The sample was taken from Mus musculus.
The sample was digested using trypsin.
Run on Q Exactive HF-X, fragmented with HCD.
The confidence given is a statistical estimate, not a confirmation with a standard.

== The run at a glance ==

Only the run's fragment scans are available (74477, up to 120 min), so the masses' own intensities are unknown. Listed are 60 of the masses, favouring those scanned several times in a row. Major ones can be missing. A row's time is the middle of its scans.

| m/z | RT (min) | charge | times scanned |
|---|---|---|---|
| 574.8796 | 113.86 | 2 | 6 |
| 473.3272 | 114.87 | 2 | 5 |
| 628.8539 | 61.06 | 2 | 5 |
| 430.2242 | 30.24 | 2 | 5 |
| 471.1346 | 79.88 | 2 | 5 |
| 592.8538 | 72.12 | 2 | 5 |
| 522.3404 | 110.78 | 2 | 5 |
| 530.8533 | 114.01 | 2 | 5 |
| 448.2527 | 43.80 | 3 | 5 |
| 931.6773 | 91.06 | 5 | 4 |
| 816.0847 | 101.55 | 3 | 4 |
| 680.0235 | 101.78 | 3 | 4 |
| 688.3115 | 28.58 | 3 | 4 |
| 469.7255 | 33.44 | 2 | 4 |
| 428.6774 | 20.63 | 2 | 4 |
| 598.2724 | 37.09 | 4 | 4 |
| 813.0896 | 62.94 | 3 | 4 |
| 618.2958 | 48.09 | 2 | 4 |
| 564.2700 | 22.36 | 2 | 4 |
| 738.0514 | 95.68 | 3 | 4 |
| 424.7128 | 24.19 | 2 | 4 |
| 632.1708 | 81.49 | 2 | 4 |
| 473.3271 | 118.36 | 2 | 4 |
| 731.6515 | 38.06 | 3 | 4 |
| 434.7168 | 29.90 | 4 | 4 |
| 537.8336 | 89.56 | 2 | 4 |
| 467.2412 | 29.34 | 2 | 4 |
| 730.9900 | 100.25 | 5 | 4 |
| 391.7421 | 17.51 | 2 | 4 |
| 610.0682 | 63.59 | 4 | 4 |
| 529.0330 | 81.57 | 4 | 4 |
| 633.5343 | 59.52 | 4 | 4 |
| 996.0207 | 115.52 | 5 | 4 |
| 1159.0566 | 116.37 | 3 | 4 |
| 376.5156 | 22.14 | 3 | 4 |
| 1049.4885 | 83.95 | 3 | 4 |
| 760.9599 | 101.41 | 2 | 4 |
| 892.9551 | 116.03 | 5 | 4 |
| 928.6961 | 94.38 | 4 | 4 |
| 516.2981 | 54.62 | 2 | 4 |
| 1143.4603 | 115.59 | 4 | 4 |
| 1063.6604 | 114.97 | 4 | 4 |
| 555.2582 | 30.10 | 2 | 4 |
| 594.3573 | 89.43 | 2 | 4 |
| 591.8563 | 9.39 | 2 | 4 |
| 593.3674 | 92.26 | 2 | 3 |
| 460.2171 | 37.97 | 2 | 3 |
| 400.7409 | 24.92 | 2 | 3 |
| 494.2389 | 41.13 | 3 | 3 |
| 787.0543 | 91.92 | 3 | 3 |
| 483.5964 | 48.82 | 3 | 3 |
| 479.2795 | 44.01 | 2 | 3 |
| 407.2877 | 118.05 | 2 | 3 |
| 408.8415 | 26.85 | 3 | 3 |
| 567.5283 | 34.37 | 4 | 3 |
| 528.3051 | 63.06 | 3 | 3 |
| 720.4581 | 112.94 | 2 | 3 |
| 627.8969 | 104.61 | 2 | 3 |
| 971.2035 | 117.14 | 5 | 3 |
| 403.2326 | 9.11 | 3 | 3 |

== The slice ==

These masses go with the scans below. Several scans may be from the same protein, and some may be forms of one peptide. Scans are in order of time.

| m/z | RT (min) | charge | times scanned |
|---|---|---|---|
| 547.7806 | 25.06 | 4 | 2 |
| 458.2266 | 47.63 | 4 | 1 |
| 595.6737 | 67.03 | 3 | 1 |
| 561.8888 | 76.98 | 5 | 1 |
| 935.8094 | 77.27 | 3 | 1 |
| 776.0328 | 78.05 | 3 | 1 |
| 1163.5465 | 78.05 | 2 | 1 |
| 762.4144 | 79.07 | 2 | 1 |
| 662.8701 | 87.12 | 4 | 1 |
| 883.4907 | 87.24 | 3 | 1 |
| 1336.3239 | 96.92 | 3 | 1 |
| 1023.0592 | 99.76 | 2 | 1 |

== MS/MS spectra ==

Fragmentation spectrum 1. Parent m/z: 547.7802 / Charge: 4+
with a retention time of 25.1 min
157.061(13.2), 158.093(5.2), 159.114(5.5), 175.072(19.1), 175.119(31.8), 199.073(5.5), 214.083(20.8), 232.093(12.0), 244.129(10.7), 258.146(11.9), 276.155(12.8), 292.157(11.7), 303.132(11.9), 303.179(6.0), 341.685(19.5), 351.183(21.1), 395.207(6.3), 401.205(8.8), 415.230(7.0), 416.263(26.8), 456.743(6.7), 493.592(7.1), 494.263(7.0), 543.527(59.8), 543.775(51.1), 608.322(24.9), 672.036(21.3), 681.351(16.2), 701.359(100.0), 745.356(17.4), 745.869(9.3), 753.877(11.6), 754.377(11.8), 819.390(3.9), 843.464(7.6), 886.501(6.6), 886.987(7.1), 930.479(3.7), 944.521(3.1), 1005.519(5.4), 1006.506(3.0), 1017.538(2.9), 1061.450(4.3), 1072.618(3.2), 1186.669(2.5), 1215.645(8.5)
Peaks accounted for:
y1 +R: 175.119
y2 +Q: 303.179
y3 +L: 416.263
y5^2+ +HE: 341.685
y8 +PPE: 1005.519
b8^2+: 401.205
b11^3+ +PRE: 395.207
b14^2+ +PPE: 753.877
y1-NH3: 158.093
y8-H2O^2+: 494.263
b2-H2O: 199.073
b14-NH3^2+: 745.356
p-NH3^4+: 543.527
p-NH3^4+ isotope: 543.775
b14^2+ isotope: 754.377
Peptide matches:
1) [Acetyl]-SSGAGSRRPREPPEHELQR | 90%
From: Retinitis pigmentosa 9 protein homolog (rp9, P97762)

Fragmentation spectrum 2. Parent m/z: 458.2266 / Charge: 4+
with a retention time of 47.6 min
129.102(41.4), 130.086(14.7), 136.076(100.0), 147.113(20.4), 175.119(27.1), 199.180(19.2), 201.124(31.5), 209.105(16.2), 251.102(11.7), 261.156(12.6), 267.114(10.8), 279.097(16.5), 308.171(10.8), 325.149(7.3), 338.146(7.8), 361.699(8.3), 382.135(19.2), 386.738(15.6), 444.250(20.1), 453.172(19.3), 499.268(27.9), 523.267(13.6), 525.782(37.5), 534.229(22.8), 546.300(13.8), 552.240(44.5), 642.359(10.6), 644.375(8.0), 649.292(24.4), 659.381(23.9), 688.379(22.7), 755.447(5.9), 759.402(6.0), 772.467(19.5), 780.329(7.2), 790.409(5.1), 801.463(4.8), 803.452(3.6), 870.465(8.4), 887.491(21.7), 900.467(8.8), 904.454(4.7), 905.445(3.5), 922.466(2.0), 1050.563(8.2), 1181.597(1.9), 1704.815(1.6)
Peaks accounted for:
y1 +K: 147.113
y2 +N: 261.156
y4 +RE: 546.300
y5 +I: 659.381
y6 +I: 772.467
y6^2+: 386.738
y7 +D: 887.491
y7^2+: 444.250
y8 +Y: 1050.563
y8^2+: 525.782
y9 +M: 1181.597
b3 +VAH: 308.171
b5 +ED: 552.240
b6 +P: 649.292
b6^2+: 325.149
b7 +M: 780.329
y1-H2O: 129.102
y1-NH3: 130.086
y5-NH3: 642.359
y6-NH3: 755.447
y7-NH3: 870.465
b5-H2O: 534.229
internal-AH: 209.105
internal-YD-CO: 251.102
internal-YD: 279.097
internal-AHE: 338.146
internal-HED: 382.135
internal-AHED: 453.172
imm Y: 136.076
Peptide matches:
1) VAHEDPMYDIIRENK | 99%
From: Retinitis pigmentosa 9 protein homolog (rp9, P97762)

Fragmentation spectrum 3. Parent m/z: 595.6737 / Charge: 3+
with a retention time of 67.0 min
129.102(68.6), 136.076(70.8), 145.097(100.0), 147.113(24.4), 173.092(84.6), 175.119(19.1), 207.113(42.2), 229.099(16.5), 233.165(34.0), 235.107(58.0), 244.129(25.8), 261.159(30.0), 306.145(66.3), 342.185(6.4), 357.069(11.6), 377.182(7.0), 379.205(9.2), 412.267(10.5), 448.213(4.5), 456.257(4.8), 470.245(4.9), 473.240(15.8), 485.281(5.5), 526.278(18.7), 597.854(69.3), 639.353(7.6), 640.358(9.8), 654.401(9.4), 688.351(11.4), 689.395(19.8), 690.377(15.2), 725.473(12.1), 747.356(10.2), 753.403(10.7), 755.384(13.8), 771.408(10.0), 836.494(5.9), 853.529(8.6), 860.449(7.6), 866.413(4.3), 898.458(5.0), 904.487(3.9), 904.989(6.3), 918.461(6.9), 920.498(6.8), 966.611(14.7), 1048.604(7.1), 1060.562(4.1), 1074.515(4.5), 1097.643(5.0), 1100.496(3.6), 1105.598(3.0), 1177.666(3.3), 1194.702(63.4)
Peaks accounted for:
y1 +K: 147.113
y3 +HK: 412.267
y6 +SLL: 725.473
y7 +Q: 853.529
y8 +L: 966.611
y9 +M: 1097.643
y10 +P: 1194.702
y10^2+: 597.854
y11^2+ +I: 654.401
b2 +TA: 173.092
b3 +A: 244.129
b10: 1060.562
y1-H2O: 129.102
y7-NH3: 836.494
y10-NH3: 1177.666
a2: 145.097
internal-AY-CO: 207.113
internal-PM: 229.099
internal-AY: 235.107
internal-AAY: 306.145
internal-IPM: 342.185
internal-AAYA: 377.182
internal-PMLQ: 470.245
imm Y: 136.076
Peptide matches:
1) TAAYAIPMLQSLLHKK | 99%
From: Probable ATP-dependent RNA helicase DDX56 (Ddx56, Q9D0R4)

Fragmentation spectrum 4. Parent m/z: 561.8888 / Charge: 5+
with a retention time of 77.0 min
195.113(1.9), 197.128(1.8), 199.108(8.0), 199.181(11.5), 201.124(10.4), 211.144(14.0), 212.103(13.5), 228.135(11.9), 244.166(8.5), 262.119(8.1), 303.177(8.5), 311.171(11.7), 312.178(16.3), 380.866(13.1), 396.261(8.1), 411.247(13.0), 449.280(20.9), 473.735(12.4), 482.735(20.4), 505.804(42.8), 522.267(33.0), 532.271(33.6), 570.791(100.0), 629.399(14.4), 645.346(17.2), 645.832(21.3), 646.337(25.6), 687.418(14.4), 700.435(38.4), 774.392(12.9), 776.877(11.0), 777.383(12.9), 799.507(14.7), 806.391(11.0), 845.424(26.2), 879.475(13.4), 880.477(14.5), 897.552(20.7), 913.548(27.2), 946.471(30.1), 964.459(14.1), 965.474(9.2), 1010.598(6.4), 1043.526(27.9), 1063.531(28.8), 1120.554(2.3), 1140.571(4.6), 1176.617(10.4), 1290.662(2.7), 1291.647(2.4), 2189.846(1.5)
Peaks accounted for:
y2 +HR: 312.178
y3 +V: 411.247
y5 +AY: 645.346
y6 +E: 774.392
y7 +A: 845.424
y8 +T: 946.471
y8^2+: 473.735
y9 +P: 1043.526
y9^2+: 522.267
y10 +P: 1140.571
y10^2+: 570.791
y10^3+: 380.866
b7: 806.391
b9 +SA: 964.459
b9^2+: 482.735
b10 +V: 1063.531
b10^2+: 532.271
b11 +L: 1176.617
b12 +N: 1290.662
b12^2+: 645.832
b14^2+ +FD: 776.877
internal-PP: 195.113
internal-PT: 199.108
internal-LP: 211.144
internal-LN: 228.135
internal-NF: 262.119
b12^2+ isotope: 646.337
b14^2+ isotope: 777.383
Peptide matches:
1) GIDFHHVSAVLNFDLPPTAEAYVHR | 99%
From: Probable ATP-dependent RNA helicase DDX56 (Ddx56, Q9D0R4)

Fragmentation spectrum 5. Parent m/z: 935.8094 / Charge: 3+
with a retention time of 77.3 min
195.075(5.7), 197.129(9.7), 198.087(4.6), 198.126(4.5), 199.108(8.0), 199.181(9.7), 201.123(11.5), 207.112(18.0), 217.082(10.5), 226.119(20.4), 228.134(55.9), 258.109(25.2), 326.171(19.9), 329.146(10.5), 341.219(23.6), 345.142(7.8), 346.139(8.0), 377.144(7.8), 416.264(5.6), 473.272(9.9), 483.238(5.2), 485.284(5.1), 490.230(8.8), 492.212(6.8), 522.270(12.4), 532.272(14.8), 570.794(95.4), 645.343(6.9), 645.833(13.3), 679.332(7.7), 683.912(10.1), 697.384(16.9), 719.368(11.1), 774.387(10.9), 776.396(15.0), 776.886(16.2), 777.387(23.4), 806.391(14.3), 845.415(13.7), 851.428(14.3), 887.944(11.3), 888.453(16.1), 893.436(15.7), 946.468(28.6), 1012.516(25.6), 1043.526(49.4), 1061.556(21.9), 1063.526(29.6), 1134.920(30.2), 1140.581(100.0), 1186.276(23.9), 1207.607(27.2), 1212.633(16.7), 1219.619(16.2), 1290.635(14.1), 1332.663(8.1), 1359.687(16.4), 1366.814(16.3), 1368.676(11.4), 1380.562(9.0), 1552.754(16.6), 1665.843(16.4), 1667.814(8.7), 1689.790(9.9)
Same neutral mass as scan 4, at another charge and at about the same time. The peaks in common include scan 4's y5, y6, y7, y8, y9, y9^2+, y10 and y10^2+.
Peaks accounted for:
y5: 645.343
y6 +E: 774.387
y7 +A: 845.415
y8 +T: 946.468
y9 +P: 1043.526
y9^2+: 522.270
y10 +P: 1140.581
y10^2+: 570.794
y12 +DL: 1368.676
b7: 806.391
b8 +S: 893.436
b10 +AV: 1063.526
b10^2+: 532.272
b12 +LN: 1290.635
b12^2+: 645.833
b13^2+ +F: 719.368
b14 +D: 1552.754
b14^2+: 776.886
b15 +L: 1665.843
internal-PT: 199.108
internal-LN: 228.134
internal-DLP: 326.171
internal-NFD: 377.144
internal-LNFD: 490.230
b14^2+ isotope: 777.387
Peptide matches:
1) GIDFHHVSAVLNFDLPPTAEAYVHR | 99%
From: Probable ATP-dependent RNA helicase DDX56 (Ddx56, Q9D0R4)

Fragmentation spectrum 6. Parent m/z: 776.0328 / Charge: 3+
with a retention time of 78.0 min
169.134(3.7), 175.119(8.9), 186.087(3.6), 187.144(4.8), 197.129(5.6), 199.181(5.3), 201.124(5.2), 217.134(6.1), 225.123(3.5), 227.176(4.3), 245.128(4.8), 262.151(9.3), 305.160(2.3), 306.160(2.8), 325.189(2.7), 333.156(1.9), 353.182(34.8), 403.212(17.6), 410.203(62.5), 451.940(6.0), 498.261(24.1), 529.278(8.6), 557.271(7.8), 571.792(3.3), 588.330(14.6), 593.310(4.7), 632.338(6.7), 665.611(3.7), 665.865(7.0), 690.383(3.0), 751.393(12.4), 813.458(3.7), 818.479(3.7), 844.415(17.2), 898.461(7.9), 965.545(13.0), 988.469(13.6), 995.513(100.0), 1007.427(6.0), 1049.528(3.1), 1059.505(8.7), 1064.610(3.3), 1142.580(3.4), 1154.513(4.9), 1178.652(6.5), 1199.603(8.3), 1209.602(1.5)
Peaks accounted for:
y1 +R: 175.119
y2 +S: 262.151
y6: 632.338
y8 +PD: 844.415
y10 +GS: 988.469
y11 +A: 1059.505
b2 +IL: 227.176
b9: 1007.427
b10 +F: 1154.513
y2-NH3: 245.128
a2: 199.181
Peptide matches:
1) ILEYNSDGDFLAGSPDAALDSR | 90%
From: Mex3 RNA binding family member A (Mex3a, G3UYU0)

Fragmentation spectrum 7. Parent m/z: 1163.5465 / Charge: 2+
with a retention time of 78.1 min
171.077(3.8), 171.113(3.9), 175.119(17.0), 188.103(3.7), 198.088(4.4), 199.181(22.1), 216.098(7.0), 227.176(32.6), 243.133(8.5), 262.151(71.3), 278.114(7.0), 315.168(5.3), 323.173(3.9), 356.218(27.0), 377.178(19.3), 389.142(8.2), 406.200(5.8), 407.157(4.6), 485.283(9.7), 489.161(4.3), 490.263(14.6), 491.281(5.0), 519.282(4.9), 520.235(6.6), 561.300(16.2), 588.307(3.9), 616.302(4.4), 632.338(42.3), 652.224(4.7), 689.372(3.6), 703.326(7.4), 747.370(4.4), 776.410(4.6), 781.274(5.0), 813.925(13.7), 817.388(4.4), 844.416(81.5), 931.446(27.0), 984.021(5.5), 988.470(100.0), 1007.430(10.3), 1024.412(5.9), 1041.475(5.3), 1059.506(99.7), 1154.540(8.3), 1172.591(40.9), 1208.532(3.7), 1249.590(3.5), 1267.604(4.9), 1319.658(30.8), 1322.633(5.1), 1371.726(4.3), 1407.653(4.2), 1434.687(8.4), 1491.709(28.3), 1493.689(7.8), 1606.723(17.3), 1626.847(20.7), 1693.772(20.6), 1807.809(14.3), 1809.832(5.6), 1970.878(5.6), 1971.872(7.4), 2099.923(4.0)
Same neutral mass as scan 6, at another charge and at about the same time. Shared peaks include scan 6's b2, b9, y1, y2, y6, y8, y10 and y11.
Peaks accounted for:
y1 +R: 175.119
y2 +S: 262.151
y3 +D: 377.178
y4 +L: 490.263
y5 +A: 561.300
y6 +A: 632.338
y7 +D: 747.370
y8 +P: 844.416
y9 +S: 931.446
y10 +G: 988.470
y11 +A: 1059.506
y12 +L: 1172.591
y13 +F: 1319.658
y14 +D: 1434.687
y15 +G: 1491.709
y16 +D: 1606.723
y17 +S: 1693.772
y18 +N: 1807.809
y19 +Y: 1970.878
y20 +E: 2099.923
b2 +IL: 227.176
b3 +E: 356.218
b4 +Y: 519.282
b9: 1007.430
b5-NH3: 616.302
b6-NH3: 703.326
a2: 199.181
p-H2O^2+: 1154.540
internal-AGS-H2O: 198.088
internal-AGS: 216.098
internal-LE: 243.133
internal-YN: 278.114
internal-LEY: 406.200
internal-EYN: 407.157
y19 isotope: 1971.872
Peptide matches:
1) ILEYNSDGDFLAGSPDAALDSR | 99%
From: Mex3 RNA binding family member A (Mex3a, G3UYU0)

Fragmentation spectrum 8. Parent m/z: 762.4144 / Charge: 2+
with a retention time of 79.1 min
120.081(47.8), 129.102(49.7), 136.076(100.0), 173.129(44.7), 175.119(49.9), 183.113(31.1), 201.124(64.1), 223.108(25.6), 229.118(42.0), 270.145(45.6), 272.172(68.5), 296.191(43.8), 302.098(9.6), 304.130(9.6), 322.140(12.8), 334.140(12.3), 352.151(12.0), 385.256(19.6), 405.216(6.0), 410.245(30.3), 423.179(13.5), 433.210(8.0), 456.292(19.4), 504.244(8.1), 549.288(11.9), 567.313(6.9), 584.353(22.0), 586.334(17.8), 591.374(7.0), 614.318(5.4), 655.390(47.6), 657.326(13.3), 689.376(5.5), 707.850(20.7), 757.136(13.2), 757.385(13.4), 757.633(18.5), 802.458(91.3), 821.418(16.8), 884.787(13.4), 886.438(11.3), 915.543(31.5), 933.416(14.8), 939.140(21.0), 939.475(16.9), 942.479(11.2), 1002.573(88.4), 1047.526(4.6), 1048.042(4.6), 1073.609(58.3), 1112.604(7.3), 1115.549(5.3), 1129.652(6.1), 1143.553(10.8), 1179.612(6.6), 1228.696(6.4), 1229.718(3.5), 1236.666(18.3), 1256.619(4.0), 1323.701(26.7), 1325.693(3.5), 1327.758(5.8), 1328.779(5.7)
Peaks accounted for:
y1 +R: 175.119
y2 +P: 272.172
y3 +L: 385.256
y4 +A: 456.292
y5 +Q: 584.353
y6 +A: 655.390
y7 +F: 802.458
y8 +L: 915.543
y9 +S: 1002.573
y10 +A: 1073.609
y11 +Y: 1236.666
y12 +S: 1323.701
b2 +VT: 201.124
b2-H2O: 183.113
b3-H2O: 270.145
b4-H2O: 433.210
b5-H2O: 504.244
a2: 173.129
internal-SYA-H2O: 304.130
internal-SYA: 322.140
internal-TSY-H2O: 334.140
internal-TSY: 352.151
imm F: 120.081
imm Y: 136.076
Peptide matches:
1) VTSYASLFAQALPR | 99%
From: Gamma-tubulin complex component 3 (Tubgcp3, P58854)

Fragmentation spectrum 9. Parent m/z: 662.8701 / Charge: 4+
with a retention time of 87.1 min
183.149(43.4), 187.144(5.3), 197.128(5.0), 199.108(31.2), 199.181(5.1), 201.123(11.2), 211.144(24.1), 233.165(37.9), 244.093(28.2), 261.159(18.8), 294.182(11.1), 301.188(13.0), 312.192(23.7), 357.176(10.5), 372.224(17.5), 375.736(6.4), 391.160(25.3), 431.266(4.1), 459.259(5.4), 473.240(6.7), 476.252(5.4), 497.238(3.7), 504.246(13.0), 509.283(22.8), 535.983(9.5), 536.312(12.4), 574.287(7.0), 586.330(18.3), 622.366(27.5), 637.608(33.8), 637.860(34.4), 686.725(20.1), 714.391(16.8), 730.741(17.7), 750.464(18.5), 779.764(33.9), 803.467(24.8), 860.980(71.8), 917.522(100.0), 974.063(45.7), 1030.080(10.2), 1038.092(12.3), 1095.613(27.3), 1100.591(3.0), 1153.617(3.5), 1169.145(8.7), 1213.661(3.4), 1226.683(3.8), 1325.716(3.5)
Peaks accounted for:
y3 +GPK: 301.188
y4 +A: 372.224
y5 +H: 509.283
y6 +I: 622.366
y7 +K: 750.464
y7^2+: 375.736
y14^2+: 803.467
y14^3+: 535.983
y15^2+ +D: 860.980
y16^2+ +I: 917.522
y17^2+ +I: 974.063
y18^2+ +Q: 1038.092
y19^2+ +D: 1095.613
y19^3+: 730.741
y20^2+ +F: 1169.145
y20^3+: 779.764
y22^4+ +PL: 637.608
b2 +TP: 199.108
b3 +L: 312.192
b4 +F: 459.259
b5 +D: 574.287
b3-H2O: 294.182
a4: 431.266
internal-PL-CO: 183.149
internal-PL: 211.144
internal-LF-CO: 233.165
internal-DQ: 244.093
internal-LF: 261.159
internal-DQI: 357.176
internal-FDQ: 391.160
internal-PLFD: 473.240
internal-LFDQ: 504.246
y22^4+ isotope: 637.860
Peptide matches:
1) TPLFDQIIDMLRVEQVKIHAGPK | 99%
From: Delta-1-pyrroline-5-carboxylate synthase (Aldh18a1, Q9Z110)

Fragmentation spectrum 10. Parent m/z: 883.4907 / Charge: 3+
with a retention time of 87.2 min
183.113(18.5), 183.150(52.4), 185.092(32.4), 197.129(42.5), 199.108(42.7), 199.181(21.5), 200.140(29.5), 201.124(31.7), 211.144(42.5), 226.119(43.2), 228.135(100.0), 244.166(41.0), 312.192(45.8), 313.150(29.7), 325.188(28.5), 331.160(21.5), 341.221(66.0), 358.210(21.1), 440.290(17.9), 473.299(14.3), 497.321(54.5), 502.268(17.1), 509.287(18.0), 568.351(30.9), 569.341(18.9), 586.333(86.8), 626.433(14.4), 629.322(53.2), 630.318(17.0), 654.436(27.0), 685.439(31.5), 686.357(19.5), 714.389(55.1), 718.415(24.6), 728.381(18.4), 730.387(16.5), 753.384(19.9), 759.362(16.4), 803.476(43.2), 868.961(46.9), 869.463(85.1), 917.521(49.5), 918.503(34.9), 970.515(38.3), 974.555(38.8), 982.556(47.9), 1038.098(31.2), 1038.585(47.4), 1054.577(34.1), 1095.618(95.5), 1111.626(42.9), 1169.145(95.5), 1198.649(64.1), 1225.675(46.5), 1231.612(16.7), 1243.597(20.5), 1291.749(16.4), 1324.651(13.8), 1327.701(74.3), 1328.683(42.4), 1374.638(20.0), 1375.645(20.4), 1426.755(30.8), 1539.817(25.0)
Same neutral mass as scan 9, at another charge and at about the same time. The peaks in common include scan 9's b2, b3, y5, y14^2+, y16^2+, y18^2+, y19^2+ and y20^2+.
Peaks accounted for:
y2 +PK: 244.166
y5 +HAG: 509.287
y14^2+: 803.476
y16^2+ +ID: 917.521
y18^2+ +QI: 1038.098
y19^2+ +D: 1095.618
y20^2+ +F: 1169.145
y21^2+ +L: 1225.675
b2 +TP: 199.108
b3 +L: 312.192
b12-NH3: 1426.755
internal-AGP: 226.119
internal-PLFDQI: 714.389
Peptide matches:
1) TPLFDQIIDMLRVEQVKIHAGPK | 90%
From: Delta-1-pyrroline-5-carboxylate synthase (Aldh18a1, Q9Z110)

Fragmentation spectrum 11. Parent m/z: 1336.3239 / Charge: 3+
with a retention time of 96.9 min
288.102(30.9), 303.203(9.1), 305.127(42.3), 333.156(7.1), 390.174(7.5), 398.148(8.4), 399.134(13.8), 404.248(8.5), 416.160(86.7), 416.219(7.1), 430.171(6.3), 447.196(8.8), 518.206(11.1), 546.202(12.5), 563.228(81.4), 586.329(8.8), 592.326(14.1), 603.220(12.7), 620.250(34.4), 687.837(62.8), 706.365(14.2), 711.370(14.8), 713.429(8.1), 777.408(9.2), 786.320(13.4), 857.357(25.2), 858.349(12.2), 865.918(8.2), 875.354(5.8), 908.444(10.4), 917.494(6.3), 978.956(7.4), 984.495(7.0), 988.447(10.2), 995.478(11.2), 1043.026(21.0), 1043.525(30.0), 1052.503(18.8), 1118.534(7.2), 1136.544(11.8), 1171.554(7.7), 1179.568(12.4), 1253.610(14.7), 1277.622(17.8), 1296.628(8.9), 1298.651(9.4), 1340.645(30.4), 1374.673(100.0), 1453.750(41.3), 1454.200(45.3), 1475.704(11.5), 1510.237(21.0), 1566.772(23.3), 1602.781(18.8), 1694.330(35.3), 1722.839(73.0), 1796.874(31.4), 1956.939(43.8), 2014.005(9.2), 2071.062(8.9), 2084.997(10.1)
Peaks accounted for:
y3 +VGK: 303.203
y4 +T: 404.248
y6 +ST: 592.326
y7 +N: 706.365
y8 +A: 777.408
y9 +M: 908.444
y10 +S: 995.478
y11 +G: 1052.503
y13 +PQ: 1277.622
y14 +P: 1374.673
y14^2+: 687.837
y15 +T: 1475.704
y18^2+ +PAS: 865.918
y20 +PE: 1956.939
y20^2+: 978.956
y21 +K: 2084.997
y21^2+: 1043.026
y24^2+ +SSV: 1179.568
y26^2+ +SF: 1296.628
y30^2+: 1510.237
y31^2+ +L: 1566.772
y34^2+ +PSA: 1694.330
y35^2+ +G: 1722.839
b2 +[Acetyl]-MN: 288.102
b3 +Q: 416.160
b4 +F: 563.228
b5 +G: 620.250
b9: 988.447
b3-H2O: 398.148
b3-NH3: 399.134
b4-NH3: 546.202
b5-NH3: 603.220
b7-H2O: 786.320
b8-H2O: 857.357
b8-NH3: 858.349
internal-QFG: 333.156
internal-NQF: 390.174
internal-NQFG: 447.196
y21^2+ isotope: 1043.525
Peptide matches:
1) [Acetyl]-MNQFGPSALINLSSFSSVKPEPASTPPQGSMANSTTVGK | 99%
From: Transcription initiation factor TFIID subunit 12 (Taf12, Q8VE65)

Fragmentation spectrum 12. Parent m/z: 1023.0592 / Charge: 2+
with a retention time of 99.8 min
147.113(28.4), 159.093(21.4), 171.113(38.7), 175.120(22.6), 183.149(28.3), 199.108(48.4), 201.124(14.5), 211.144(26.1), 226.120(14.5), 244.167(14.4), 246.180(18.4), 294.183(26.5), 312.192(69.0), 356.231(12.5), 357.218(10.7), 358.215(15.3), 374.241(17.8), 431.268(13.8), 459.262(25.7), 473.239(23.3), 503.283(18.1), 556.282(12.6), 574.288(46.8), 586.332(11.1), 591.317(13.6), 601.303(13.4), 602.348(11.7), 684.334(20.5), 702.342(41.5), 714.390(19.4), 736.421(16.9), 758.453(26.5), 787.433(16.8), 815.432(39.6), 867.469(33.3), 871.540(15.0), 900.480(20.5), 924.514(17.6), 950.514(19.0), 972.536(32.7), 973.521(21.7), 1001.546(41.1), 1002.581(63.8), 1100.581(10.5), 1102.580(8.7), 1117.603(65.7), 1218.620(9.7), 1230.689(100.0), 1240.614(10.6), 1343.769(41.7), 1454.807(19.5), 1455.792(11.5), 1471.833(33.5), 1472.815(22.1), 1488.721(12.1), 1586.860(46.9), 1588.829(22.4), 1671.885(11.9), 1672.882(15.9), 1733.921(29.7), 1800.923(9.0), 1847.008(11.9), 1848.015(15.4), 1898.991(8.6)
Compared with scan 10, the neutral mass is about 603.35 Da lighter. The peaks in common include scan 10's b2 and b3. Shifted by that mass, divided by the ion's charge: scan 10's y18^2+ to 736.421 (y12^2+ here), y20^2+ to 867.469 (y14^2+ here).
Peaks accounted for:
y1 +K: 147.113
y2 +V: 246.180
y3 +Q: 374.241
y4 +E: 503.283
y5 +V: 602.348
y6 +R: 758.453
y7 +L: 871.540
y8 +M: 1002.581
y9 +D: 1117.603
y10 +I: 1230.689
y11 +I: 1343.769
y12 +Q: 1471.833
y12^2+: 736.421
y13 +D: 1586.860
y14 +F: 1733.921
y14^2+: 867.469
y15 +L: 1847.008
y16^2+ +P: 972.536
b2 +TP: 199.108
b3 +L: 312.192
b4 +F: 459.262
b5 +D: 574.288
b6 +Q: 702.342
b7 +I: 815.432
b14: 1671.885
b15^2+ +Q: 900.480
b16 +V: 1898.991
y3-H2O: 356.231
y3-NH3: 357.218
y9-NH3: 1100.581
y12-NH3: 1454.807
b3-H2O: 294.183
b5-H2O: 556.282
b6-H2O: 684.334
a2: 171.113
a4: 431.268
a7: 787.433
internal-PL-CO: 183.149
internal-PL: 211.144
internal-PLF: 358.215
internal-PLFD: 473.239
internal-PLFDQ: 601.303
b14 isotope: 1672.882
y15 isotope: 1848.015
Peptide matches:
1) TPLFDQIIDMLRVEQVK | 99%
From: Delta-1-pyrroline-5-carboxylate synthase (Aldh18a1, Q9Z110)

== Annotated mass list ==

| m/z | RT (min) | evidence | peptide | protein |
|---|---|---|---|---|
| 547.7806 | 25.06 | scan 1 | [Acetyl]-SSGAGSRRPREPPEHELQR | rp9 |
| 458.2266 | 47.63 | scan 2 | VAHEDPMYDIIRENK | rp9 |
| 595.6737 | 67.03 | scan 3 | TAAYAIPMLQSLLHKK | Ddx56 |
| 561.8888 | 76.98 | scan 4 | GIDFHHVSAVLNFDLPPTAEAYVHR | Ddx56 |
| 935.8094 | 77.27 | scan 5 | GIDFHHVSAVLNFDLPPTAEAYVHR | Ddx56 |
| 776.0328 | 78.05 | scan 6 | ILEYNSDGDFLAGSPDAALDSR | Mex3a |
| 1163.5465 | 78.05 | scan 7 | ILEYNSDGDFLAGSPDAALDSR | Mex3a |
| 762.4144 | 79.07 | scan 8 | VTSYASLFAQALPR | Tubgcp3 |
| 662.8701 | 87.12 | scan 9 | TPLFDQIIDMLRVEQVKIHAGPK | Aldh18a1 |
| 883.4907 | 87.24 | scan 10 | TPLFDQIIDMLRVEQVKIHAGPK | Aldh18a1 |
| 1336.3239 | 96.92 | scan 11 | [Acetyl]-MNQFGPSALINLSSFSSVKPEPASTPPQGSMANSTTVGK | Taf12 |
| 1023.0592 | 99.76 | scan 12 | TPLFDQIIDMLRVEQVK | Aldh18a1 |

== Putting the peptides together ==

- Scans 1 and 2: 2 peptides of Retinitis pigmentosa 9 protein homolog (rp9, P97762). These scans cover residues 2-20 and 127-141 of its 213 residues.
- Scans 3, 4 and 5: 2 peptides of Probable ATP-dependent RNA helicase DDX56 (Ddx56, Q9D0R4). These scans cover residues 58-73 and 348-372 of its 546 residues.
- Scans 9, 10 and 12: 2 peptides of Delta-1-pyrroline-5-carboxylate synthase (Aldh18a1, Q9Z110). These scans cover residues 627-649 of its 795 residues.